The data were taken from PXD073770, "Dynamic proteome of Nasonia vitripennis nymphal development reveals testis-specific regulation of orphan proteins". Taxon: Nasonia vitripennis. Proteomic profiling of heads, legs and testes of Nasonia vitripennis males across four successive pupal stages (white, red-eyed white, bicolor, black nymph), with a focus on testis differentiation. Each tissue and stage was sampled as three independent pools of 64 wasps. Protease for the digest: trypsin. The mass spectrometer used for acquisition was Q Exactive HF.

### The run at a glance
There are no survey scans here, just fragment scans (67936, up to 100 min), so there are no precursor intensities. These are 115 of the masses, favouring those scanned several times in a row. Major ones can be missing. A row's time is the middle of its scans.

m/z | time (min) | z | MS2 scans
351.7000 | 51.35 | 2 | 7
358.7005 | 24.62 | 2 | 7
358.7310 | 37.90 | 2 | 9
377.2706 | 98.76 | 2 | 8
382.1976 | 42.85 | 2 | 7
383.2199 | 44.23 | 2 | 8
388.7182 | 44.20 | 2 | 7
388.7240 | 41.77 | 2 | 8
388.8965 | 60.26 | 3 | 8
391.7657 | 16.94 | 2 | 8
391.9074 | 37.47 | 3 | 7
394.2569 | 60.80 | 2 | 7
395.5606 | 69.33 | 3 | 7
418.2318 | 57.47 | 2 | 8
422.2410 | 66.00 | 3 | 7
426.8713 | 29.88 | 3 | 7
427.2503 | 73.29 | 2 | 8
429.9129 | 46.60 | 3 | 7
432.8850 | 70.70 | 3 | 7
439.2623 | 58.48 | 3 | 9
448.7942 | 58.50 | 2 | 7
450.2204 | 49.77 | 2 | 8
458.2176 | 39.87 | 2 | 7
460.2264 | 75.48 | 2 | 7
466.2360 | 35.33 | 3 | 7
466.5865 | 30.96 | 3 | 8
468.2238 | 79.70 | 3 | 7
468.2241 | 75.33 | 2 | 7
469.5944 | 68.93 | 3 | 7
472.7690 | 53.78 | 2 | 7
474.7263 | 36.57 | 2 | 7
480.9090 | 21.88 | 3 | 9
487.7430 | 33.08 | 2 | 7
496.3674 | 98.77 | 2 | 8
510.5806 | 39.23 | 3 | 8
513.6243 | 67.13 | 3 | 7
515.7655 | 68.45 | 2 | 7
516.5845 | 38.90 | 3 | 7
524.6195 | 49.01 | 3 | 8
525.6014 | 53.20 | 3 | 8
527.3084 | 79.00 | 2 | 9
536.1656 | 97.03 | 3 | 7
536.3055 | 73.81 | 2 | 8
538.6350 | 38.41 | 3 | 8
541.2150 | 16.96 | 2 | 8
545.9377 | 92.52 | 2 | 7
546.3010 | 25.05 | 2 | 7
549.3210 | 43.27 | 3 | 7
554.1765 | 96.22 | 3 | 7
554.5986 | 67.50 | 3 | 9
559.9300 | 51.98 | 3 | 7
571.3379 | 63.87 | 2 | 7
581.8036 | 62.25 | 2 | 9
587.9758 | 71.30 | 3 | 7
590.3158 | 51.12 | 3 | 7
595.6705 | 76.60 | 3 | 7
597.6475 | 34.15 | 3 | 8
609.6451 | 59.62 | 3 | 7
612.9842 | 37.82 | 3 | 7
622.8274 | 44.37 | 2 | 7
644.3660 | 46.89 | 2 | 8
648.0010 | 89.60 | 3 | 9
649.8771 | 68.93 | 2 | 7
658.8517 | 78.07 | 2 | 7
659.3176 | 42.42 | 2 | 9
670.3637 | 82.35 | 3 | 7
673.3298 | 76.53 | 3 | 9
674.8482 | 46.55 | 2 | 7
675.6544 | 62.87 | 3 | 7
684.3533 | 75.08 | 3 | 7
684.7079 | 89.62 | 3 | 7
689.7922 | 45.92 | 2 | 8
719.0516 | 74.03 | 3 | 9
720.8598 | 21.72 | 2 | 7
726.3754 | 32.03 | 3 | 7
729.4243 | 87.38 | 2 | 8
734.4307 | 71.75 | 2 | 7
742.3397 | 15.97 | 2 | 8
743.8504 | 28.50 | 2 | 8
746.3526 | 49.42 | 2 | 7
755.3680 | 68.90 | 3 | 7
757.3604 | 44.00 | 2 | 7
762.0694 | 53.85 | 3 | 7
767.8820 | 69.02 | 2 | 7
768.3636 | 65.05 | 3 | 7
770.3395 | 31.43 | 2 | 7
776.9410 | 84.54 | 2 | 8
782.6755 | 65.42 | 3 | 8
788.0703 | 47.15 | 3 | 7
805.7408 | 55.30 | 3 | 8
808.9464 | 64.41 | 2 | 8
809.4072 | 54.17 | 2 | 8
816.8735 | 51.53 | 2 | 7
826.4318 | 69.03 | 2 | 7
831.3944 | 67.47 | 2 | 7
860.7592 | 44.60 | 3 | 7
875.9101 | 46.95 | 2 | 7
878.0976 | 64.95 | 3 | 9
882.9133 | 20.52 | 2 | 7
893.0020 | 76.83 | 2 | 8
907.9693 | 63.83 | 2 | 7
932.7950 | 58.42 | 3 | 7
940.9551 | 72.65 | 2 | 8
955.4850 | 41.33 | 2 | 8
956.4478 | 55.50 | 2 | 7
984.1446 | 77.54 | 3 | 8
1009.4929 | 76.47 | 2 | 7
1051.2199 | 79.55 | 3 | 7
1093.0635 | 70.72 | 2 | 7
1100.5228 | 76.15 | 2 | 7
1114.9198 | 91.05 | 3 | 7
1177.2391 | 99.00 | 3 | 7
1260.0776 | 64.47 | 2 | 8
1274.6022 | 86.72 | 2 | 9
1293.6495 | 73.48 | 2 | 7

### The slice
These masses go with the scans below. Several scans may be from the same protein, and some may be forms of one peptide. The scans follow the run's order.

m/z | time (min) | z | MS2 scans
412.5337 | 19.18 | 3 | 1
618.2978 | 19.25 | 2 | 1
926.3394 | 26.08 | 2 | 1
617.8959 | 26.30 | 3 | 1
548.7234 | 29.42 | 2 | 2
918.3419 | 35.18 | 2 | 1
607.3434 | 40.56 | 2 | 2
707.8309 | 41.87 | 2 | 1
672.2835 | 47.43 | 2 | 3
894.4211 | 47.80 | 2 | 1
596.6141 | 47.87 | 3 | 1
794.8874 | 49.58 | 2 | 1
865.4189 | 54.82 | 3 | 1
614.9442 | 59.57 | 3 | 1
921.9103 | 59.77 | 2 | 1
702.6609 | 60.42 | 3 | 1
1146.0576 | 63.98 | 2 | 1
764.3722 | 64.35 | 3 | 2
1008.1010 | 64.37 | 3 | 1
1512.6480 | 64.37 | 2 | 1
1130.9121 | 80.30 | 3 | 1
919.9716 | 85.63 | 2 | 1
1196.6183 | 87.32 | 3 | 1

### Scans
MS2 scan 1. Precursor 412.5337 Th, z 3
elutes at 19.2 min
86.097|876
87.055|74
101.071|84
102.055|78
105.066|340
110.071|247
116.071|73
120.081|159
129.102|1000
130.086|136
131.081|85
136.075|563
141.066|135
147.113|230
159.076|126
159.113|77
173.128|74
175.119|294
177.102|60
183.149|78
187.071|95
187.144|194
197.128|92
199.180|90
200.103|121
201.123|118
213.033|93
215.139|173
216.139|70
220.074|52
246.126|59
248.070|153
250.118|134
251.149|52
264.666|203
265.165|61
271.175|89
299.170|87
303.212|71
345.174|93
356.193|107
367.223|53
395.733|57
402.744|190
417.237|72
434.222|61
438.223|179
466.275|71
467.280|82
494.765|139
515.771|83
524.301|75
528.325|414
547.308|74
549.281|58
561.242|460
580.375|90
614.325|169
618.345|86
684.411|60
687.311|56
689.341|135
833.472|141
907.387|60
Interpreted peaks:
| m/z | ion |
|---|---|
| 175.119 | y(1) +R |
| 561.242 | y(4) +PC[Carbamidomethyl]E |
| 689.341 | y(5) +K |
| 345.174 | y(5)^2 |
| 438.223 | y(7)^2 +SV |
| 494.765 | y(8)^2 +L |
| 248.070 | b(2) +SC[Carbamidomethyl] |
| 220.074 | a(2) |
| 86.097 | imm(L/I) |
| 102.055 | imm(E) |
Putative IDs:
- SC[Carbamidomethyl]LSVKPC[Carbamidomethyl]ER: very high, 99%
Source protein: Uncharacterized protein (A0A7M7QY84)

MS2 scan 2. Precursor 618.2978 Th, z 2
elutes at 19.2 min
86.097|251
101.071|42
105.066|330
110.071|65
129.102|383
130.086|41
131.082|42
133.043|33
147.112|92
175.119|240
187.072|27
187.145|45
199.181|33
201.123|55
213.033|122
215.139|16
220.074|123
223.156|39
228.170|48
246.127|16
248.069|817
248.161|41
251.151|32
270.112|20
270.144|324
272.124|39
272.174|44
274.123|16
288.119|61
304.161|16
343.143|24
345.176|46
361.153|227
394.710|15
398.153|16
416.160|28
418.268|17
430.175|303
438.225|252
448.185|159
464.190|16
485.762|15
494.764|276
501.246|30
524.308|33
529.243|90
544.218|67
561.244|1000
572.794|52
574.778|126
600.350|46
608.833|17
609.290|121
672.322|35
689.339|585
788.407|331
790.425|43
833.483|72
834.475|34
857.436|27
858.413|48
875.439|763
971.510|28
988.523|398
Same neutral mass as scan 1, at another charge and at about the same time. The peaks in common include that scan's b(2), y(1), y(4), y(5), y(5)^2, y(7)^2 and y(8)^2.
Interpreted peaks:
| m/z | ion |
|---|---|
| 175.119 | y(1) +R |
| 304.161 | y(2) +E |
| 464.190 | y(3) +C[Carbamidomethyl] |
| 561.244 | y(4) +P |
| 689.339 | y(5) +K |
| 345.176 | y(5)^2 |
| 788.407 | y(6) +V |
| 394.710 | y(6)^2 |
| 875.439 | y(7) +S |
| 438.225 | y(7)^2 |
| 988.523 | y(8) +L |
| 494.764 | y(8)^2 |
| 574.778 | y(9)^2 +C[Carbamidomethyl] |
| 248.069 | b(2) +SC[Carbamidomethyl] |
| 361.153 | b(3) +L |
| 448.185 | b(4) +S |
| 544.218 | y(4)-17 |
| 857.436 | y(7)-18 |
| 858.413 | y(7)-17 |
| 485.762 | y(8)-18^2 |
| 343.143 | b(3)-18 |
| 430.175 | b(4)-18 |
| 529.243 | b(5)-18 |
| 220.074 | a(2) |
| 609.290 | precursor-18^2 |
| 201.123 | int LS |
| 228.170 | int VK |
| 246.127 | int C[Carbamidomethyl]L-28 |
| 274.123 | int C[Carbamidomethyl]L |
| 86.097 | imm(L/I) |
| 133.043 | imm(C(cam)) |
Putative IDs:
- SC[Carbamidomethyl]LSVKPC[Carbamidomethyl]ER: very high, 99%
Source protein: Uncharacterized protein (A0A7M7QY84)

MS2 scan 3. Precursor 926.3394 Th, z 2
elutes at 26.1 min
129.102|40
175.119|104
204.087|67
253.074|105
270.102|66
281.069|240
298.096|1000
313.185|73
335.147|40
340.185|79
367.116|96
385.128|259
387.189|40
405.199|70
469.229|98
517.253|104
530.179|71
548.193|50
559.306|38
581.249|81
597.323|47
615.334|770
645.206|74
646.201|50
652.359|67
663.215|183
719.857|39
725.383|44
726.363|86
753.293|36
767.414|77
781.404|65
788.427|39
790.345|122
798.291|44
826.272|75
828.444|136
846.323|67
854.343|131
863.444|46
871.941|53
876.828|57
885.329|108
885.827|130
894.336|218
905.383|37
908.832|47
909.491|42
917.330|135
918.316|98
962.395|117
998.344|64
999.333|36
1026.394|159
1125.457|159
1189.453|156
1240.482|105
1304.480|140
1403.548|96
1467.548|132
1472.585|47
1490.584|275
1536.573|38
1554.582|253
Interpreted peaks:
| m/z | ion |
|---|---|
| 175.119 | y(1) +R |
| 335.147 | y(2) +C[Carbamidomethyl] |
| 581.249 | y(4) +M[Oxidation]V |
| 753.293 | y(6) +GD |
| 854.343 | y(7) +T |
| 1026.394 | y(9) +GD |
| 1189.453 | y(10) +Y |
| 1304.480 | y(11) +D |
| 1467.548 | y(12) +Y |
| 1554.582 | y(13) +S |
| 846.323 | y(14)^2 +H |
| 298.096 | b(2) +C[Carbamidomethyl]H |
| 385.128 | b(3) +S |
| 548.193 | b(4) +Y |
| 663.215 | b(5) +D |
| 826.272 | b(6) +Y |
| 998.344 | b(8) +GD |
| 517.253 | y(4)-64 |
| 790.345 | y(7)-64 |
| 962.395 | y(9)-64 |
| 1125.457 | y(10)-64 |
| 1240.482 | y(11)-64 |
| 1403.548 | y(12)-64 |
| 1490.584 | y(13)-64 |
| 1536.573 | y(13)-18 |
| 367.116 | b(3)-18 |
| 530.179 | b(4)-18 |
| 645.206 | b(5)-18 |
| 270.102 | a(2) |
| 894.336 | precursor-64^2 |
| 917.330 | precursor-18^2 |
Putative IDs:
- C[Carbamidomethyl]HSYDYGDTGDM[Oxidation]VC[Carbamidomethyl]R: very high, 99%
Source protein: Uncharacterized protein (A0A7M7QY84)

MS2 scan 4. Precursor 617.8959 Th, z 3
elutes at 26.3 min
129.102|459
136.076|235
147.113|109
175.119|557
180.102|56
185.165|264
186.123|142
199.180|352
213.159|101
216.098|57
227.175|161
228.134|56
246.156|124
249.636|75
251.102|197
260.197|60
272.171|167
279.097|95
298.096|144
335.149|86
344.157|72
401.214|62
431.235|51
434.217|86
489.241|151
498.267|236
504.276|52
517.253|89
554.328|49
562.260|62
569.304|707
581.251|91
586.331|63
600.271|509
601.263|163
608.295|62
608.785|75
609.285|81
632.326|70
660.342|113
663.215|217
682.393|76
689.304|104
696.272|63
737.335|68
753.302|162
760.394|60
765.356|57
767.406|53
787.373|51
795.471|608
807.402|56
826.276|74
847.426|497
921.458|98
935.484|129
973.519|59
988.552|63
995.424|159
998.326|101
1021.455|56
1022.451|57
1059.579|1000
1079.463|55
The same neutral mass as scan 3, at another charge and at about the same time. Recurring here: that scan's b(2), b(5), b(6), b(8), y(1), y(2), y(4) and y(6).
Interpreted peaks:
| m/z | ion |
|---|---|
| 175.119 | y(1) +R |
| 335.149 | y(2) +C[Carbamidomethyl] |
| 434.217 | y(3) +V |
| 581.251 | y(4) +M[Oxidation] |
| 696.272 | y(5) +D |
| 753.302 | y(6) +G |
| 298.096 | b(2) +C[Carbamidomethyl]H |
| 663.215 | b(5) +SYD |
| 826.276 | b(6) +Y |
| 998.326 | b(8) +GD |
| 517.253 | y(4)-64 |
| 689.304 | y(6)-64 |
| 136.076 | imm(Y) |
Putative IDs:
- C[Carbamidomethyl]HSYDYGDTGDM[Oxidation]VC[Carbamidomethyl]R: very high, 99%
Source protein: Uncharacterized protein (A0A7M7QY84)

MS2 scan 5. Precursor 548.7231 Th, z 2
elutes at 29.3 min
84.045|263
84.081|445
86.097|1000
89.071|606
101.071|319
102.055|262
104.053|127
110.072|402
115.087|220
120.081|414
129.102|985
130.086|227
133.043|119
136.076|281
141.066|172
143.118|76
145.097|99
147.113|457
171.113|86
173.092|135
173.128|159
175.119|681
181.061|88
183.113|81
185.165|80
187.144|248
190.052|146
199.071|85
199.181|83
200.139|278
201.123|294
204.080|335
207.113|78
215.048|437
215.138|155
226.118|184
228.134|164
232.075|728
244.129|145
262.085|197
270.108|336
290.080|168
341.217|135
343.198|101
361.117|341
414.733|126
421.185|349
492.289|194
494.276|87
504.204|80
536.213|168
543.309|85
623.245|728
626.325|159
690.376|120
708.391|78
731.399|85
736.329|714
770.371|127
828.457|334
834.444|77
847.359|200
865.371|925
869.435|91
Interpreted peaks:
| m/z | ion |
|---|---|
| 175.119 | y(1) +R |
| 421.185 | y(3) +MD |
| 536.213 | y(4) +D |
| 623.245 | y(5) +S |
| 736.329 | y(6) +L |
| 865.371 | y(7) +E |
| 232.075 | b(2) +AC[Carbamidomethyl] |
| 361.117 | b(3) +E |
| 847.359 | y(7)-18 |
| 504.204 | y(8)-18^2 |
| 204.080 | a(2) |
| 84.045 | imm(E-18) |
| 86.097 | imm(L/I) |
| 102.055 | imm(E) |
| 104.053 | imm(M) |
| 133.043 | imm(C(cam)) |
Putative IDs:
- AC[Carbamidomethyl]ELSDMDR: very high, 99%
Source protein: Uncharacterized protein (A0A7M7QY84)

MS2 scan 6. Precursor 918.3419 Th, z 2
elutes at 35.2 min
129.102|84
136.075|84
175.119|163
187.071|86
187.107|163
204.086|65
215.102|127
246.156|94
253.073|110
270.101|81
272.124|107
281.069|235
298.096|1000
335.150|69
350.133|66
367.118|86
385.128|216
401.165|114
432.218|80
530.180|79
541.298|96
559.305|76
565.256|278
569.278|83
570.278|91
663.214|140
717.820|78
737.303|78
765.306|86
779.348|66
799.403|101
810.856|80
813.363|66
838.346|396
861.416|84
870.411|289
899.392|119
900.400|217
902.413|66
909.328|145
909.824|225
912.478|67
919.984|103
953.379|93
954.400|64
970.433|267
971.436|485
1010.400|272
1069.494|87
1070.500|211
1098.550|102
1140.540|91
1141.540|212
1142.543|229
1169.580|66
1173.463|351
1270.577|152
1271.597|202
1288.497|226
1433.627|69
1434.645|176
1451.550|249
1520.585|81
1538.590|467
Against scan 3, this peptide measures about 15.99 Da lighter. The peaks in common include that scan's b(2), b(3), b(5), y(1) and y(2). Moved by the same mass: that scan's y(4) to 565.256, y(6) to 737.303, y(7) to 838.346, y(9) to 1010.400, y(10) to 1173.463.
Interpreted peaks:
| m/z | ion |
|---|---|
| 175.119 | y(1) +R |
| 335.150 | y(2) +C[Carbamidomethyl] |
| 565.256 | y(4) +MV |
| 737.303 | y(6) +GD |
| 838.346 | y(7) +T |
| 953.379 | y(8) +D |
| 1010.400 | y(9) +G |
| 1173.463 | y(10) +Y |
| 1288.497 | y(11) +D |
| 1451.550 | y(12) +Y |
| 1538.590 | y(13) +S |
| 298.096 | b(2) +C[Carbamidomethyl]H |
| 385.128 | b(3) +S |
| 663.214 | b(5) +YD |
| 1520.585 | y(13)-18 |
| 367.118 | b(3)-18 |
| 530.180 | b(4)-18 |
| 270.101 | a(2) |
| 909.328 | precursor-18^2 |
| 909.824 | precursor-17^2 |
| 136.075 | imm(Y) |
Putative IDs:
- C[Carbamidomethyl]HSYDYGDTGDMVC[Carbamidomethyl]R: very high, 99%
Source protein: Uncharacterized protein (A0A7M7QY84)
Probably mixed in: DVGEYEAVASNEHGEAR [z=2] - b(2) 215.102, y(2) 246.156, b(3) 272.124, b(4) 401.165, y(4) 432.218, y(5) 569.278, y(8) 899.392, y(9) 970.433, y(10) 1069.494, y(11) 1140.540

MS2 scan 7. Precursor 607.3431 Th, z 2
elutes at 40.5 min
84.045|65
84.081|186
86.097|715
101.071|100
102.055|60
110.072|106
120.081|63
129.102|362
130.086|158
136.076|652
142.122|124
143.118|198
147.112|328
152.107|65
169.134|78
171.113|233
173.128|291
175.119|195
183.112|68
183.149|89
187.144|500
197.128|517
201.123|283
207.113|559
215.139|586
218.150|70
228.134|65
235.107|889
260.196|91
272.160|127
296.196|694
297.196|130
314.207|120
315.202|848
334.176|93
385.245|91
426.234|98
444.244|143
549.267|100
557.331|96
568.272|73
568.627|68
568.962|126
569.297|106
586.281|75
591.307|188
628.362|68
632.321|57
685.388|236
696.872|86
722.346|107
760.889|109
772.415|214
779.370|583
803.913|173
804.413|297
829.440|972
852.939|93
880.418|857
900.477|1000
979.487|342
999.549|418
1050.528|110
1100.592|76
Interpreted peaks:
| m/z | ion |
|---|---|
| 147.112 | y(1) +K |
| 218.150 | y(2) +A |
| 315.202 | y(3) +P |
| 444.244 | y(4) +E |
| 557.331 | y(5) +L |
| 628.362 | y(6) +A |
| 685.388 | y(7) +G |
| 772.415 | y(8) +S |
| 829.440 | y(9) +G |
| 900.477 | y(10) +A |
| 999.549 | y(11) +V |
| 1100.592 | y(12) +T |
| 215.139 | b(2) +LT |
| 314.207 | b(3) +V |
| 385.245 | b(4) +A |
| 129.102 | y(1)-18 |
| 130.086 | y(1)-17 |
| 201.123 | y(2)-17 |
| 426.234 | y(4)-18 |
| 197.128 | b(2)-18 |
| 296.196 | b(3)-18 |
| 187.144 | a(2) |
| 143.118 | int VA-28 |
| 171.113 | int VA |
| 228.134 | int VAG |
| 272.160 | int TVA |
| 84.045 | imm(E-18) |
| 84.081 | imm(K-17) |
| 86.097 | imm(L/I) |
| 102.055 | imm(E) |
Putative IDs:
- LTVAGSGALEPAK: very high, 99%
Source protein: Uncharacterized protein (A0A7M7QY84)

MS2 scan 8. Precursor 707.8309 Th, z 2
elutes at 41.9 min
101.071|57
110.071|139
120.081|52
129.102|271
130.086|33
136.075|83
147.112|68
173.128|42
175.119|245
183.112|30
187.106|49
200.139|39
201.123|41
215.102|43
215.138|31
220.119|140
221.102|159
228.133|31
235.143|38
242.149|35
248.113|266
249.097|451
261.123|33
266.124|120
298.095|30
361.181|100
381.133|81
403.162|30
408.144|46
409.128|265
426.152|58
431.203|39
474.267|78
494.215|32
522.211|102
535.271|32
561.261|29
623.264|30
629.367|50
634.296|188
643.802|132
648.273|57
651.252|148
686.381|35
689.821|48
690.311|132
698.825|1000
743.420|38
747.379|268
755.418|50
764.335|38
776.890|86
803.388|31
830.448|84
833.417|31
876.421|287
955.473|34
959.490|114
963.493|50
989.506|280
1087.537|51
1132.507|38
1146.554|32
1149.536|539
Interpreted peaks:
| m/z | ion |
|---|---|
| 175.119 | y(1) +R |
| 361.181 | y(3) +GE |
| 474.267 | y(4) +L |
| 634.296 | y(5) +C[Carbamidomethyl] |
| 747.379 | y(6) +L |
| 876.421 | y(7) +E |
| 989.506 | y(8) +L |
| 1149.536 | y(9) +C[Carbamidomethyl] |
| 643.802 | y(10)^2 +H |
| 266.124 | b(2) +QH |
| 426.152 | b(3) +C[Carbamidomethyl] |
| 1132.507 | y(9)-17 |
| 248.113 | b(2)-18 |
| 249.097 | b(2)-17 |
| 408.144 | b(3)-18 |
| 409.128 | b(3)-17 |
| 522.211 | b(4)-17 |
| 651.252 | b(5)-17 |
| 764.335 | b(6)-17 |
| 101.071 | a(1) |
| 698.825 | precursor-18^2 |
| 298.095 | int HC[Carbamidomethyl] |
| 403.162 | int C[Carbamidomethyl]LE |
| 110.071 | imm(H) |
Putative IDs:
- QHC[Carbamidomethyl]LELC[Carbamidomethyl]LGER: very high, 99%
Source protein: Uncharacterized protein (A0A7M7QY84)

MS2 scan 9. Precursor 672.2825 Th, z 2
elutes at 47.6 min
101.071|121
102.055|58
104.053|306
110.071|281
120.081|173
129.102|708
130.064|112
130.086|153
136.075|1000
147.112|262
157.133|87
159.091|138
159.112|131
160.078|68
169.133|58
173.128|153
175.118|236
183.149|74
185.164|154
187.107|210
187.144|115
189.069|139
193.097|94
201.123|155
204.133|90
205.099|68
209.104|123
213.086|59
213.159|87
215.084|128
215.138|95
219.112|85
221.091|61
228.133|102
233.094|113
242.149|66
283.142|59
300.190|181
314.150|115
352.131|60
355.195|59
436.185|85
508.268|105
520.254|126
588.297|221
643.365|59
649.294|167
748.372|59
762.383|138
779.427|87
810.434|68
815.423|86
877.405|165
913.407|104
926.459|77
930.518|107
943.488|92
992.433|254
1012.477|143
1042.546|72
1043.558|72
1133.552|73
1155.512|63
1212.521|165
Interpreted peaks:
| m/z | ion |
|---|---|
| 147.112 | y(1) +K |
| 520.254 | y(4) +C[Carbamidomethyl]NV |
| 649.294 | y(5) +E |
| 762.383 | y(6) +L |
| 877.405 | y(7) +D |
| 992.433 | y(8) +D |
| 1212.521 | y(10) +GY |
| 189.069 | b(2) +MG |
| 352.131 | b(3) +Y |
| 129.102 | y(1)-18 |
| 130.086 | y(1)-17 |
| 102.055 | imm(E) |
| 104.053 | imm(M) |
| 136.075 | imm(Y) |
Putative IDs:
- MGYDDLEC[Carbamidomethyl]NVK: very high, 99%
Source protein: Uncharacterized protein (A0A7M7QY84)

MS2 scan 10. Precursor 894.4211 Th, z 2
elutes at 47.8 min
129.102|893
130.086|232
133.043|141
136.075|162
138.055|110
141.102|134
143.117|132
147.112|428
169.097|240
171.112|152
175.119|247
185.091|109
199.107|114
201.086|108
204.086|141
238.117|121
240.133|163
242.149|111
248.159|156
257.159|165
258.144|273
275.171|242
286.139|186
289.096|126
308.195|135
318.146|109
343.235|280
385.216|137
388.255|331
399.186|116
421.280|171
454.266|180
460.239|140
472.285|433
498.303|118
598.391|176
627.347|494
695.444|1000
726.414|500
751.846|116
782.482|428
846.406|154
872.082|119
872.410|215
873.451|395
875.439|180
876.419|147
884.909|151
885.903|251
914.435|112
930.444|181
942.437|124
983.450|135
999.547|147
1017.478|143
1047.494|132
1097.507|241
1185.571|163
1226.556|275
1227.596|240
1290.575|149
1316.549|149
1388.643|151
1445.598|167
Interpreted peaks:
| m/z | ion |
|---|---|
| 147.112 | y(1) +K |
| 343.235 | y(3) +PV |
| 472.285 | y(4) +E |
| 846.406 | y(7) +C[Carbamidomethyl]VD |
| 983.450 | y(8) +H |
| 1097.507 | y(9) +N |
| 1226.556 | y(10) +E |
| 751.846 | y(12)^2 +YL |
| 171.112 | b(2) +GI |
| 286.139 | b(3) +D |
| 942.437 | b(8) |
| 1316.549 | b(11) +C[Carbamidomethyl]VD |
| 1445.598 | b(12) +E |
| 129.102 | y(1)-18 |
| 130.086 | y(1)-17 |
| 454.266 | y(4)-18 |
| 143.117 | a(2) |
| 258.144 | a(3) |
| 914.435 | a(8) |
| 885.903 | precursor-17^2 |
| 133.043 | imm(C(cam)) |
| 136.075 | imm(Y) |
Putative IDs:
- GIDYLENHC[Carbamidomethyl]VDEPVK: very high, 99%
Source protein: Uncharacterized protein (A0A7M7QY84)
Probably mixed in: LRDIEVM[Oxidation]C[Carbamidomethyl]QEC[Carbamidomethyl]DNSESPPIIQK [z=3] - y(2) 275.171, b(3) 385.216, y(3) 388.255, b(4) 498.303, y(5) 598.391, b(5) 627.347, y(6) 695.444, b(6) 726.414, b(7) 873.451, b(10) 1290.575

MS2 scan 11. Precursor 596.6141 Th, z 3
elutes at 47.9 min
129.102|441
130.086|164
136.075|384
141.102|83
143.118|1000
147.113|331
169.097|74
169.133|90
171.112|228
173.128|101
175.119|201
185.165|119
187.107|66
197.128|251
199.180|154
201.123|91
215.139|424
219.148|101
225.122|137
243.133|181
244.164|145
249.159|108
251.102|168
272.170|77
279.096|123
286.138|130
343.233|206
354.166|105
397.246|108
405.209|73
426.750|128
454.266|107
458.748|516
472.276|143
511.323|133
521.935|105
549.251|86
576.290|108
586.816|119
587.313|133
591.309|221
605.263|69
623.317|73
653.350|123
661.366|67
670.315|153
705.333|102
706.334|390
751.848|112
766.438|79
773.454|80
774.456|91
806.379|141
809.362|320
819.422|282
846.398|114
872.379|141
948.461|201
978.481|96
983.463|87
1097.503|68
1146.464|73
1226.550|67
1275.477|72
The same neutral mass as scan 10, in a different charge state and at about the same time. Shared peaks include that scan's y(1), y(3), y(4), y(7), y(8), y(9), y(10) and y(12)^2.
Interpreted peaks:
| m/z | ion |
|---|---|
| 147.113 | y(1) +K |
| 343.233 | y(3) +PV |
| 472.276 | y(4) +E |
| 846.398 | y(7) +C[Carbamidomethyl]VD |
| 983.463 | y(8) +H |
| 1097.503 | y(9) +N |
| 549.251 | y(9)^2 |
| 1226.550 | y(10) +E |
| 670.315 | y(11)^2 +L |
| 751.848 | y(12)^2 +Y |
| 809.362 | y(13)^2 +D |
| 171.112 | b(2) +GI |
| 286.138 | b(3) +D |
| 129.102 | y(1)-18 |
| 130.086 | y(1)-17 |
| 454.266 | y(4)-18 |
| 605.263 | y(10)-17^2 |
| 143.118 | a(2) |
| 136.075 | imm(Y) |
Putative IDs:
- GIDYLENHC[Carbamidomethyl]VDEPVK: very high, 99%
Source protein: Uncharacterized protein (A0A7M7QY84)

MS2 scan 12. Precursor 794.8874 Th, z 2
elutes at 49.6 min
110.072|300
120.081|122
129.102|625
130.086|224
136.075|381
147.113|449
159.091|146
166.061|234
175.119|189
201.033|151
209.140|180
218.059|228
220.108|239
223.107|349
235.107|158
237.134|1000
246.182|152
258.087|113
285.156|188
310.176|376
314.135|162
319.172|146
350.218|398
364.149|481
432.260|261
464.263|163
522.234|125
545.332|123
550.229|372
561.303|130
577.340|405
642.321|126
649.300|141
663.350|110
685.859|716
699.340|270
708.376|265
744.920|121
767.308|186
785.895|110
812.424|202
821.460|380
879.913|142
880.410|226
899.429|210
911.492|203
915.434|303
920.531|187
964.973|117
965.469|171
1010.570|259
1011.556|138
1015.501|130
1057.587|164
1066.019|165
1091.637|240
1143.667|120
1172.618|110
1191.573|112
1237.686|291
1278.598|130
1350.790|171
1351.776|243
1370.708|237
Interpreted peaks:
| m/z | ion |
|---|---|
| 147.113 | y(1) +K |
| 310.176 | y(2) +Y |
| 577.340 | y(5) +GPL |
| 708.376 | y(6) +M |
| 821.460 | y(7) +I |
| 920.531 | y(8) +V |
| 1057.587 | y(9) +H |
| 1172.618 | y(10) +D |
| 1370.708 | y(12) +PT |
| 685.859 | y(12)^2 |
| 218.059 | b(2) +GC[Carbamidomethyl] |
| 767.308 | b(7) |
| 880.410 | b(8) +I |
| 1278.598 | b(12) |
| 129.102 | y(1)-18 |
| 130.086 | y(1)-17 |
| 314.135 | int PTD |
| 350.218 | int HVI |
| 663.350 | int PTDHVI |
| 110.072 | imm(H) |
| 136.075 | imm(Y) |
Putative IDs:
- GC[Carbamidomethyl]PTDHVIMGPLYK at M+1: very high, 99%
Source protein: Uncharacterized protein (A0A7M7QY84)

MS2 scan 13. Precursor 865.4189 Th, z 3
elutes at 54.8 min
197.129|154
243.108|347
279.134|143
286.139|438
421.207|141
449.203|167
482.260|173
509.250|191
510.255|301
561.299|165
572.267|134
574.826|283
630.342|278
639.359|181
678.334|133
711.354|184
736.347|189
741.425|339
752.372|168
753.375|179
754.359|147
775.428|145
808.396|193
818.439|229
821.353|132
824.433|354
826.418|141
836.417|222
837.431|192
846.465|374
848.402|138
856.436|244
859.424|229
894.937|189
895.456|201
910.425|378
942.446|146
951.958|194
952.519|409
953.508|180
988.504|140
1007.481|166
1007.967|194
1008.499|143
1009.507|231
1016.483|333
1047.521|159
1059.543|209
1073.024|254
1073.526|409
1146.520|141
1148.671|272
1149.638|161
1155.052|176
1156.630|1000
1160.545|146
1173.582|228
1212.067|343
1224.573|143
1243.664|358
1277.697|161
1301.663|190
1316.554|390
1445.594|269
Interpreted peaks:
| m/z | ion |
|---|---|
| 711.354 | y(5) |
| 824.433 | y(6) +L |
| 952.519 | y(7) +K |
| 574.826 | y(9)^2 +PV |
| 1277.697 | y(10) +E |
| 639.359 | y(10)^2 |
| 826.418 | y(13)^2 +C[Carbamidomethyl]VD |
| 894.937 | y(14)^2 +H |
| 951.958 | y(15)^2 +N |
| 1016.483 | y(16)^2 +E |
| 1073.024 | y(17)^2 +L |
| 1212.067 | y(19)^2 +DY |
| 286.139 | b(3) +GID |
| 449.203 | b(4) +Y |
| 942.446 | b(8) |
| 1316.554 | b(11) +C[Carbamidomethyl]VD |
| 1445.594 | b(12) +E |
| 821.353 | b(14)^2 +PV |
| 630.342 | y(10)-18^2 |
| 1007.481 | y(16)-18^2 |
| 1007.967 | y(16)-17^2 |
| 421.207 | a(4) |
| 859.424 | precursor-17^3 |
| 1073.526 | y(17)^2 isotope |
Putative IDs:
- GIDYLENHC[Carbamidomethyl]VDEPVKLC[Carbamidomethyl]EFKK at M+1: very high, 99%
Source protein: Uncharacterized protein (A0A7M7QY84)

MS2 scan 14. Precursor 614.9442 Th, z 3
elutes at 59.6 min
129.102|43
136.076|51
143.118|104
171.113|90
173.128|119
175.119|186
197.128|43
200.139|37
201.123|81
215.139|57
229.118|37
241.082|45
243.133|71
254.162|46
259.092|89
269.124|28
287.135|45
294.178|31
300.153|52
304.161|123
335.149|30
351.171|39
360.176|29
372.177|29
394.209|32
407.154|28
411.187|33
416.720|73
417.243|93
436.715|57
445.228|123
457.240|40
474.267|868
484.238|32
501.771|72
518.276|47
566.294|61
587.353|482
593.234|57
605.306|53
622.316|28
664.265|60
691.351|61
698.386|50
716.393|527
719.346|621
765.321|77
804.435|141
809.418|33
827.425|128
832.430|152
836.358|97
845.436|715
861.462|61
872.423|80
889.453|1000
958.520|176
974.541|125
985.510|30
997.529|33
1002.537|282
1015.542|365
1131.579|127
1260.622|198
Interpreted peaks:
| m/z | ion |
|---|---|
| 175.119 | y(1) +R |
| 335.149 | y(2) +C[Carbamidomethyl] |
| 593.234 | y(4) +EE |
| 664.265 | y(5) +A |
| 765.321 | y(6) +T |
| 836.358 | y(7) +A |
| 201.123 | b(2) +TV |
| 484.238 | b(5)-18 |
| 173.128 | a(2) |
| 136.076 | imm(Y) |
Putative IDs:
- TVDSVYQDVATAEEC[Carbamidomethyl]R: high, 90%
Source protein: Uncharacterized protein (A0A7M7QY84)

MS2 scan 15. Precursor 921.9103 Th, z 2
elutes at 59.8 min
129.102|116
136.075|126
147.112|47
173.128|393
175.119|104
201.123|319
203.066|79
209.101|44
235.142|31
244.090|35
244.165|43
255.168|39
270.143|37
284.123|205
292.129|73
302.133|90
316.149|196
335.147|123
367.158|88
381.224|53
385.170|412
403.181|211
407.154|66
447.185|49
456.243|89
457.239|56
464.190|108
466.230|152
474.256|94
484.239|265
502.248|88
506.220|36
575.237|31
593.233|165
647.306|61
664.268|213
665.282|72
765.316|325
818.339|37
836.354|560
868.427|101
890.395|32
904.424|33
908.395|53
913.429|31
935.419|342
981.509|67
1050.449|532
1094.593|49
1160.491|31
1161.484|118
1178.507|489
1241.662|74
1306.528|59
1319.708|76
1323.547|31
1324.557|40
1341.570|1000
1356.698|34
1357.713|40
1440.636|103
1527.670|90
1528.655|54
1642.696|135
Same neutral mass as scan 14, at another charge and at about the same time. Shared peaks include that scan's b(2), y(1), y(2), y(4), y(5), y(6) and y(7).
Interpreted peaks:
| m/z | ion |
|---|---|
| 175.119 | y(1) +R |
| 335.147 | y(2) +C[Carbamidomethyl] |
| 464.190 | y(3) +E |
| 593.233 | y(4) +E |
| 664.268 | y(5) +A |
| 765.316 | y(6) +T |
| 836.354 | y(7) +A |
| 935.419 | y(8) +V |
| 1050.449 | y(9) +D |
| 1178.507 | y(10) +Q |
| 1341.570 | y(11) +Y |
| 1440.636 | y(12) +V |
| 1527.670 | y(13) +S |
| 1642.696 | y(14) +D |
| 201.123 | b(2) +TV |
| 316.149 | b(3) +D |
| 403.181 | b(4) +S |
| 502.248 | b(5) +V |
| 908.395 | b(8) +YQD |
| 818.339 | y(7)-18 |
| 1160.491 | y(10)-18 |
| 1161.484 | y(10)-17 |
| 1323.547 | y(11)-18 |
| 385.170 | b(4)-18 |
| 484.239 | b(5)-18 |
| 647.306 | b(6)-18 |
| 173.128 | a(2) |
| 474.256 | a(5) |
| 203.066 | int DS |
| 244.090 | int QD |
| 284.123 | int VDS-18 |
| 292.129 | int YQ |
| 302.133 | int VDS |
| 407.154 | int YQD |
| 506.220 | int VYQD |
| 136.075 | imm(Y) |
| 1324.557 | y(11)-18 isotope |
Putative IDs:
- TVDSVYQDVATAEEC[Carbamidomethyl]R: very high, 99%
Source protein: Uncharacterized protein (A0A7M7QY84)

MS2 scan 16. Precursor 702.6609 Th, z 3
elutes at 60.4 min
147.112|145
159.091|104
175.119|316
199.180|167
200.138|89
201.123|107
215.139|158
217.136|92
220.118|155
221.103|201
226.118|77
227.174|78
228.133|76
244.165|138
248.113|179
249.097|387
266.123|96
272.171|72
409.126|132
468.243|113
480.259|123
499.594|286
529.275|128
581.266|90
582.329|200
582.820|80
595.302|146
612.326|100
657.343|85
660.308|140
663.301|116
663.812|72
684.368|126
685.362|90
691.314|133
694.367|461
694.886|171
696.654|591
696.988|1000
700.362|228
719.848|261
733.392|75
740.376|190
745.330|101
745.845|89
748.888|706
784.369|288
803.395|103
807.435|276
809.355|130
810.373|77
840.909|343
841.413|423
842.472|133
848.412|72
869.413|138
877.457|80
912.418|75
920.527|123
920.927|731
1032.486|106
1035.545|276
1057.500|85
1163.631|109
Interpreted peaks:
| m/z | ion |
|---|---|
| 175.119 | y(1) +R |
| 595.302 | y(4) +FLC[Carbamidomethyl] |
| 663.301 | y(10)^2 |
| 719.848 | y(11)^2 +L |
| 784.369 | y(12)^2 +E |
| 840.909 | y(13)^2 +L |
| 920.927 | y(14)^2 +C[Carbamidomethyl] |
| 266.123 | b(2) +QH |
| 848.412 | y(6)-18 |
| 912.418 | y(14)-17^2 |
| 248.113 | b(2)-18 |
| 249.097 | b(2)-17 |
| 409.126 | b(3)-17 |
| 696.654 | precursor-18^3 |
| 696.988 | precursor-17^3 |
| 841.413 | y(13)^2 isotope |
Putative IDs:
- QHC[Carbamidomethyl]LELC[Carbamidomethyl]LGERDFLC[Carbamidomethyl]R: high, 90%
Source protein: Uncharacterized protein (A0A7M7QY84)

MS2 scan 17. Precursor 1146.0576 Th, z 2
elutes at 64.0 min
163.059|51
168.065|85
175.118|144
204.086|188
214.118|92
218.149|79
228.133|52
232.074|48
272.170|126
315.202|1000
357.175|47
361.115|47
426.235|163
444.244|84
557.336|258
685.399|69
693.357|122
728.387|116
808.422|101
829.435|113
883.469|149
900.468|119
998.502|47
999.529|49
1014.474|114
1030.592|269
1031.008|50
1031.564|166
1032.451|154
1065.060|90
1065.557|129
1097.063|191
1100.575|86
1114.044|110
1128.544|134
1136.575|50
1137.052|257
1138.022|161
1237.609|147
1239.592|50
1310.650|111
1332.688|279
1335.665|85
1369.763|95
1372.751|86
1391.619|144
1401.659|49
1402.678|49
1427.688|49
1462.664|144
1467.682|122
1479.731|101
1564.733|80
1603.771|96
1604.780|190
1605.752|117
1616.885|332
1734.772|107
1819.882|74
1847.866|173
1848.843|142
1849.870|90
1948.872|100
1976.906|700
Compared with scan 7, this peptide measures about 1077.43 Da heavier. Recurring here: scan 7's y(2), y(3), y(4), y(5), y(9), y(10), y(11) and y(12). Shifted by that mass: that scan's b(3) to 1391.619 (b(12) here), b(4) to 1462.664 (b(13) here).
Interpreted peaks:
| m/z | ion |
|---|---|
| 218.149 | y(2) +AK |
| 315.202 | y(3) +P |
| 444.244 | y(4) +E |
| 557.336 | y(5) +L |
| 829.435 | y(9) |
| 900.468 | y(10) +A |
| 999.529 | y(11) +V |
| 1100.575 | y(12) +T |
| 1369.763 | y(14) +RL |
| 808.422 | y(16)^2 +MD |
| 232.074 | b(2) +AC[Carbamidomethyl] |
| 361.115 | b(3) +E |
| 1391.619 | b(12) |
| 1462.664 | b(13) +A |
| 1734.772 | b(17) |
| 1847.866 | b(18) +L |
| 1976.906 | b(19) +E |
| 426.235 | y(4)-18 |
| 1137.052 | precursor-18^2 |
| 228.133 | int VAG |
Putative IDs:
- AC[Carbamidomethyl]ELSDMDRLTVAGSGALEPAK: very high, 99%
Source protein: Uncharacterized protein (A0A7M7QY84)

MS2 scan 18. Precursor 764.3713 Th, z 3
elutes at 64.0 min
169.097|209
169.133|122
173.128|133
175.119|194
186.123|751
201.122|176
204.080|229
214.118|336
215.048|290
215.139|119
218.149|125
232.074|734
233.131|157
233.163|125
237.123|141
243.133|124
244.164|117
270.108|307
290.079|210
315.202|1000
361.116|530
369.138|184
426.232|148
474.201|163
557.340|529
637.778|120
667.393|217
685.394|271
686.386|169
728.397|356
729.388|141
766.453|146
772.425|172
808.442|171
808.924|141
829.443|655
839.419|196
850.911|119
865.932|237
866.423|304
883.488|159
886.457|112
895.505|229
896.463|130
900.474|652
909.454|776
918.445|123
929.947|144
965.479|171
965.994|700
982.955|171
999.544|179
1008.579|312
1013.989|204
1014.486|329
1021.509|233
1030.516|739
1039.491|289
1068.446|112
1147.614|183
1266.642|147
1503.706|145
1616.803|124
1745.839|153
The same neutral mass as scan 17, in a different charge state and at about the same time. Recurring here: scan 17's b(2), b(3), y(2), y(3), y(9), y(10) and y(11).
Interpreted peaks:
| m/z | ion |
|---|---|
| 218.149 | y(2) +AK |
| 315.202 | y(3) +P |
| 685.394 | y(7) |
| 772.425 | y(8) +S |
| 829.443 | y(9) +G |
| 900.474 | y(10) +A |
| 999.544 | y(11) +V |
| 865.932 | y(17)^2 |
| 909.454 | y(18)^2 +S |
| 965.994 | y(19)^2 +L |
| 1030.516 | y(20)^2 +E |
| 232.074 | b(2) +AC[Carbamidomethyl] |
| 361.116 | b(3) +E |
| 474.201 | b(4) +L |
| 201.122 | y(2)-17 |
| 426.232 | y(4)-18 |
| 1021.509 | y(20)-18^2 |
| 637.778 | b(11)-18^2 |
| 204.080 | a(2) |
| 169.097 | int PA |
| 215.139 | int LT |
| 243.133 | int EL |
| 290.079 | int C[Carbamidomethyl]E |
Putative IDs:
- AC[Carbamidomethyl]ELSDMDRLTVAGSGALEPAK: very high, 99%
Source protein: Uncharacterized protein (A0A7M7QY84)

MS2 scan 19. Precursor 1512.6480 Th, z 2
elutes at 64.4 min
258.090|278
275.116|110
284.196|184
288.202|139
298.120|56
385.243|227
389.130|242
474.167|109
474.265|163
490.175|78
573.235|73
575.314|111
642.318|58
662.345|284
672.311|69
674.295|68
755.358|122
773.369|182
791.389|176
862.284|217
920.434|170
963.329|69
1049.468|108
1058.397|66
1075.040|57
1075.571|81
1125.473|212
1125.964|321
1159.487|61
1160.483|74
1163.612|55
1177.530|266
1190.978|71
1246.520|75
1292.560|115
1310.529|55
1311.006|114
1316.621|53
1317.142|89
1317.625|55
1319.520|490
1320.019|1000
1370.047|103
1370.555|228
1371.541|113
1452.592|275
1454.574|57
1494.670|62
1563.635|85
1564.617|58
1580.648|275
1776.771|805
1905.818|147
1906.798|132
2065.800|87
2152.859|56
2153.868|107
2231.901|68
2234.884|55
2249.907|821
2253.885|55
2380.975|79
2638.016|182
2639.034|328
Interpreted peaks:
| m/z | ion |
|---|---|
| 288.202 | y(2) +LR |
| 474.265 | y(4) +GE |
| 575.314 | y(5) +T |
| 662.345 | y(6) +S |
| 791.389 | y(7) +E |
| 920.434 | y(8) +E |
| 1049.468 | y(9) +E |
| 1177.530 | y(10) +Q |
| 1292.560 | y(11) +D |
| 1452.592 | y(12) +C[Carbamidomethyl] |
| 1580.648 | y(13) +Q |
| 1776.771 | y(15) +PV |
| 1905.818 | y(16) +E |
| 2152.859 | y(18) +SC[Carbamidomethyl] |
| 2249.907 | y(19) +P |
| 1125.473 | y(19)^2 |
| 2380.975 | y(20) +M |
| 1190.978 | y(20)^2 |
| 2638.016 | y(22) +PC[Carbamidomethyl] |
| 1319.520 | y(22)^2 |
| 1370.047 | y(23)^2 +T |
| 284.196 | b(3) +ALV |
| 385.243 | b(4) +T |
| 642.318 | b(6) +PC[Carbamidomethyl] |
| 773.369 | b(7) +M |
| 1246.520 | b(11) |
| 2231.901 | b(19) |
| 1563.635 | y(13)-17 |
| 1310.529 | y(22)-18^2 |
| 1311.006 | y(22)-17^2 |
| 755.358 | b(7)-18 |
| 258.090 | int PC[Carbamidomethyl] |
| 389.130 | int PC[Carbamidomethyl]M |
| 474.167 | int PSC[Carbamidomethyl]E |
| 490.175 | int TPC[Carbamidomethyl]M |
| 1320.019 | y(22)^2 isotope |
| 1370.555 | y(23)^2 isotope |
| 2153.868 | y(18) isotope |
| 2639.034 | y(22) isotope |
Putative IDs:
- ALVTPC[Carbamidomethyl]MPSC[Carbamidomethyl]EPVQC[Carbamidomethyl]DQEEESTGELR at M+2: very high, 99%
Source protein: Uncharacterized protein (A0A7M7QY84)

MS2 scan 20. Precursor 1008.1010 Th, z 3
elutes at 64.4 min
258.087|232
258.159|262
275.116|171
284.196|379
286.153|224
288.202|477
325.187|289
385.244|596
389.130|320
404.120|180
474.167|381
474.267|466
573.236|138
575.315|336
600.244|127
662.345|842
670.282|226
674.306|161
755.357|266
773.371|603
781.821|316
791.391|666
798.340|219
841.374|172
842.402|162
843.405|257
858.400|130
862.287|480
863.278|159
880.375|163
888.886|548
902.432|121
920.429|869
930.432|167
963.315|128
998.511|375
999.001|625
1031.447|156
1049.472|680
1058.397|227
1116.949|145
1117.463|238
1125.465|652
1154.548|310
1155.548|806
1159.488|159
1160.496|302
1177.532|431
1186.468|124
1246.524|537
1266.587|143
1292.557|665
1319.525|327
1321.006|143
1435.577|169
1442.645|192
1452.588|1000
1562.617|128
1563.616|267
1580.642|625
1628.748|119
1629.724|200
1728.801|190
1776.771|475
Interpreted peaks:
| m/z | ion |
|---|---|
| 288.202 | y(2) +LR |
| 474.267 | y(4) +GE |
| 575.315 | y(5) +T |
| 662.345 | y(6) +S |
| 791.391 | y(7) +E |
| 920.429 | y(8) +E |
| 1049.472 | y(9) +E |
| 1177.532 | y(10) +Q |
| 1292.557 | y(11) +D |
| 1452.588 | y(12) +C[Carbamidomethyl] |
| 1580.642 | y(13) +Q |
| 1776.771 | y(15) +PV |
| 888.886 | y(15)^2 |
| 1125.465 | y(19)^2 |
| 1319.525 | y(22)^2 +PC[Carbamidomethyl]M |
| 284.196 | b(3) +ALV |
| 385.244 | b(4) +T |
| 773.371 | b(7) +PC[Carbamidomethyl]M |
| 1246.524 | b(11) |
| 1442.645 | b(13) +PV |
| 1160.496 | y(10)-17 |
| 1563.616 | y(13)-17 |
| 781.821 | y(13)-18^2 |
| 880.375 | y(15)-17^2 |
| 1116.949 | y(19)-17^2 |
| 755.357 | b(7)-18 |
| 325.187 | int PVQ |
| 389.130 | int PC[Carbamidomethyl]M |
| 404.120 | int QC[Carbamidomethyl]D |
| 474.167 | int PSC[Carbamidomethyl]E |
| 600.244 | int PVQC[Carbamidomethyl]D |
| 670.282 | int PSC[Carbamidomethyl]EPV |
Putative IDs:
- ALVTPC[Carbamidomethyl]MPSC[Carbamidomethyl]EPVQC[Carbamidomethyl]DQEEESTGELR: very high, 99%
Source protein: Uncharacterized protein (A0A7M7QY84)

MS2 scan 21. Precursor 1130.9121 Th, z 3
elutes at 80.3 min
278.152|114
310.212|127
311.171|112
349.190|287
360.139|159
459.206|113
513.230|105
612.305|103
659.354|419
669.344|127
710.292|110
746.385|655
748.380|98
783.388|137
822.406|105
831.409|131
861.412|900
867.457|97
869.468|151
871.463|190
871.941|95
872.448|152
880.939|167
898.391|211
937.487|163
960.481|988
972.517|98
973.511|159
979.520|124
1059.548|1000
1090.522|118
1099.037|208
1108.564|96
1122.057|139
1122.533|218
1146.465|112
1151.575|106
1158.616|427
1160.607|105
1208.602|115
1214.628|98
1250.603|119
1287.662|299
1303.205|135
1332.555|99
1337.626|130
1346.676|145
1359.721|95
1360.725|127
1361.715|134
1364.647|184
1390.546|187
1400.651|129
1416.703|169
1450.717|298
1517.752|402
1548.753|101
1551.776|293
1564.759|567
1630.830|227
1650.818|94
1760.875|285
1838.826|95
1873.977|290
Interpreted peaks:
| m/z | ion |
|---|---|
| 278.152 | y(2) +MK |
| 349.190 | y(3) +A |
| 659.354 | y(6) +PNV |
| 746.385 | y(7) +S |
| 861.412 | y(8) +D |
| 960.481 | y(9) +V |
| 1059.548 | y(10) +V |
| 1158.616 | y(11) +V |
| 1287.662 | y(12) +E |
| 1416.703 | y(13) +E |
| 1517.752 | y(14) +T |
| 1630.830 | y(15) +I |
| 1151.575 | b(11) |
| 1337.626 | b(13) +GE |
| 1450.717 | b(14) +I |
| 1564.759 | b(15) +N |
| 831.409 | b(16)^2 +P |
| 1760.875 | b(17) +V |
| 880.939 | b(17)^2 |
| 1873.977 | b(18) +I |
| 937.487 | b(18)^2 |
| 513.230 | b(5)-18 |
| 822.406 | b(16)-18^2 |
| 871.941 | b(17)-18^2 |
| 310.212 | int PVI |
| 311.171 | int NPV |
| 360.139 | int TEE |
| 459.206 | int TEEV |
| 669.344 | int PVITEE |
| 872.448 | b(17)-18^2 isotope |
Putative IDs:
- TVSNEVDLGVHGEINPVITEEVVVDSPNVAMK: very high, 99%
Source protein: Uncharacterized protein (A0A7M7QY84)

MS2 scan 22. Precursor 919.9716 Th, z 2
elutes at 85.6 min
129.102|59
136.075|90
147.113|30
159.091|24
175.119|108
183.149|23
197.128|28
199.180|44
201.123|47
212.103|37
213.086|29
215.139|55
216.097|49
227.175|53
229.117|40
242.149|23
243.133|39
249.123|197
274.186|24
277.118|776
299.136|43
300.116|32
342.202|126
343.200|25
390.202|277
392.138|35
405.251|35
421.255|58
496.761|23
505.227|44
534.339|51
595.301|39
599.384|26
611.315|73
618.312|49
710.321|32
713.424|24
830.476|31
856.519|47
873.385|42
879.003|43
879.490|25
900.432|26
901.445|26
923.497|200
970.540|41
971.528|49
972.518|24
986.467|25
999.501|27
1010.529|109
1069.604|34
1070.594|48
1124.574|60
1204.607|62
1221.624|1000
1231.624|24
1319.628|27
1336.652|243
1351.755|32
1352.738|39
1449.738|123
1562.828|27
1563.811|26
Interpreted peaks:
| m/z | ion |
|---|---|
| 175.119 | y(1) +R |
| 274.186 | y(2) +V |
| 421.255 | y(3) +F |
| 534.339 | y(4) +I |
| 923.497 | y(7) +PYE |
| 1010.529 | y(8) +S |
| 1124.574 | y(9) +N |
| 1221.624 | y(10) +P |
| 611.315 | y(10)^2 |
| 1336.652 | y(11) +D |
| 1449.738 | y(12) +L |
| 1562.828 | y(13) +I |
| 277.118 | b(2) +FE |
| 390.202 | b(3) +I |
| 618.312 | b(5) +LD |
| 496.761 | y(8)-18^2 |
| 1204.607 | y(10)-17 |
| 1319.628 | y(11)-17 |
| 249.123 | a(2) |
| 199.180 | int IL-28 |
| 201.123 | int LD-28 |
| 212.103 | int PN |
| 213.086 | int DP |
| 215.139 | int EI-28 |
| 227.175 | int IL |
| 229.117 | int LD |
| 243.133 | int EI |
| 299.136 | int PNS |
| 342.202 | int ILD |
| 136.075 | imm(Y) |
Putative IDs:
- FEILDPNSPYEIFVR: very high, 99%
Source protein: Uncharacterized protein (A0A7M7QY84)

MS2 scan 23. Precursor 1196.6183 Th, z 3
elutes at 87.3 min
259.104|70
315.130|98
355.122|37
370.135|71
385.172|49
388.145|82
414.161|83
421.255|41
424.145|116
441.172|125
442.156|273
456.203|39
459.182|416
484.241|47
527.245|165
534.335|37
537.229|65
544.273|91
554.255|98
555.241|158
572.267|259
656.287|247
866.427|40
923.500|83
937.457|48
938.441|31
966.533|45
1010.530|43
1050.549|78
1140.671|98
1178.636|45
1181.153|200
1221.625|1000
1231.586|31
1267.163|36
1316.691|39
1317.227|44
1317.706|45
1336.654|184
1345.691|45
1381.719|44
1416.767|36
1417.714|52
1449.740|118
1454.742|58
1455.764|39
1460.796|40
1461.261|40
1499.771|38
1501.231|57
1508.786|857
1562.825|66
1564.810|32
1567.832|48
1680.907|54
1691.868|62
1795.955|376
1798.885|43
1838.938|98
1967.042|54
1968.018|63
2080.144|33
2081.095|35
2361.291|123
Compared with scan 22, this peptide measures about 1748.90 Da heavier. Recurring here: scan 22's y(3), y(4), y(7), y(8), y(10), y(11), y(12) and y(13).
Interpreted peaks:
| m/z | ion |
|---|---|
| 421.255 | y(3) +FVR |
| 534.335 | y(4) +I |
| 923.500 | y(7) +PYE |
| 1010.530 | y(8) +S |
| 1221.625 | y(10) +PN |
| 1336.654 | y(11) +D |
| 1449.740 | y(12) +L |
| 1562.825 | y(13) +I |
| 1691.868 | y(14) +E |
| 1838.938 | y(15) +F |
| 1967.042 | y(16) +K |
| 2080.144 | y(17) +L |
| 2361.291 | y(20) +PLA |
| 1181.153 | y(20)^2 |
| 1267.163 | y(22)^2 +GD |
| 1316.691 | y(23)^2 +V |
| 1416.767 | y(25)^2 +AE |
| 1508.786 | y(27)^2 +PS |
| 259.104 | b(3) +SGN |
| 388.145 | b(4) +E |
| 459.182 | b(5) +A |
| 572.267 | b(6) +I |
| 1381.719 | b(27)^2 |
| 1499.771 | y(27)-18^2 |
| 370.135 | b(4)-18 |
| 441.172 | b(5)-18 |
| 442.156 | b(5)-17 |
| 554.255 | b(6)-18 |
| 555.241 | b(6)-17 |
| 544.273 | a(6) |
| 315.130 | int NEA |
| 385.172 | int PSAE |
| 414.161 | int DPNS |
| 484.241 | int PSAEV |
Putative IDs:
- SGNEAIPSAEVGDPLALKFEILDPNSPYEIFVR: very high, 99%
Source protein: Uncharacterized protein (A0A7M7QY84)

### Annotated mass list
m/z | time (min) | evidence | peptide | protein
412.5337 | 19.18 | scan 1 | SC[Carbamidomethyl]LSVKPC[Carbamidomethyl]ER | Uncharacterized protein (A0A7M7QY84)
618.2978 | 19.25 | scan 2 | SC[Carbamidomethyl]LSVKPC[Carbamidomethyl]ER | Uncharacterized protein (A0A7M7QY84)
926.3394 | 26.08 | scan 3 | C[Carbamidomethyl]HSYDYGDTGDM[Oxidation]VC[Carbamidomethyl]R | Uncharacterized protein (A0A7M7QY84)
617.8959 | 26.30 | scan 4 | C[Carbamidomethyl]HSYDYGDTGDM[Oxidation]VC[Carbamidomethyl]R | Uncharacterized protein (A0A7M7QY84)
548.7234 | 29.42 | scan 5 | AC[Carbamidomethyl]ELSDMDR | Uncharacterized protein (A0A7M7QY84)
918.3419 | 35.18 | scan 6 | C[Carbamidomethyl]HSYDYGDTGDMVC[Carbamidomethyl]R | Uncharacterized protein (A0A7M7QY84)
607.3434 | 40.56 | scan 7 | LTVAGSGALEPAK | Uncharacterized protein (A0A7M7QY84)
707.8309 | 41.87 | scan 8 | QHC[Carbamidomethyl]LELC[Carbamidomethyl]LGER | Uncharacterized protein (A0A7M7QY84)
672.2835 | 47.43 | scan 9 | MGYDDLEC[Carbamidomethyl]NVK | Uncharacterized protein (A0A7M7QY84)
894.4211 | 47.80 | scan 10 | GIDYLENHC[Carbamidomethyl]VDEPVK | Uncharacterized protein (A0A7M7QY84)
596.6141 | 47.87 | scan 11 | GIDYLENHC[Carbamidomethyl]VDEPVK | Uncharacterized protein (A0A7M7QY84)
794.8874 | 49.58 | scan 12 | GC[Carbamidomethyl]PTDHVIMGPLYK at M+1 | Uncharacterized protein (A0A7M7QY84)
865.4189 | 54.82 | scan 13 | GIDYLENHC[Carbamidomethyl]VDEPVKLC[Carbamidomethyl]EFKK at M+1 | Uncharacterized protein (A0A7M7QY84)
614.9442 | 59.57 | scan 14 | TVDSVYQDVATAEEC[Carbamidomethyl]R | Uncharacterized protein (A0A7M7QY84)
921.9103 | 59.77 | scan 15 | TVDSVYQDVATAEEC[Carbamidomethyl]R | Uncharacterized protein (A0A7M7QY84)
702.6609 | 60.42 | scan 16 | QHC[Carbamidomethyl]LELC[Carbamidomethyl]LGERDFLC[Carbamidomethyl]R | Uncharacterized protein (A0A7M7QY84)
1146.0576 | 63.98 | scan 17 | AC[Carbamidomethyl]ELSDMDRLTVAGSGALEPAK | Uncharacterized protein (A0A7M7QY84)
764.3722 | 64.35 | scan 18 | AC[Carbamidomethyl]ELSDMDRLTVAGSGALEPAK | Uncharacterized protein (A0A7M7QY84)
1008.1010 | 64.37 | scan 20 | ALVTPC[Carbamidomethyl]MPSC[Carbamidomethyl]EPVQC[Carbamidomethyl]DQEEESTGELR | Uncharacterized protein (A0A7M7QY84)
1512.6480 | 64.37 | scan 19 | ALVTPC[Carbamidomethyl]MPSC[Carbamidomethyl]EPVQC[Carbamidomethyl]DQEEESTGELR at M+2 | Uncharacterized protein (A0A7M7QY84)
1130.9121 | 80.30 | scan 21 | TVSNEVDLGVHGEINPVITEEVVVDSPNVAMK | Uncharacterized protein (A0A7M7QY84)
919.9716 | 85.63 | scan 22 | FEILDPNSPYEIFVR | Uncharacterized protein (A0A7M7QY84)
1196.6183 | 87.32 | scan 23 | SGNEAIPSAEVGDPLALKFEILDPNSPYEIFVR | Uncharacterized protein (A0A7M7QY84)

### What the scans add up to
- Scans 1, 2, 3, 4, 5, 6, 7, 8, 9, 10, 11, 12, 13, 14, 15, 16, 17, 18, 19, 20, 21, 22 and 23: 16 peptides of Uncharacterized protein (A0A7M7QY84). These scans cover residues 162-171, 197-212, 222-264, 272-287, 297-311, 390-400, 439-470, 475-507, 527-540 and 567-592 of its 734 residues.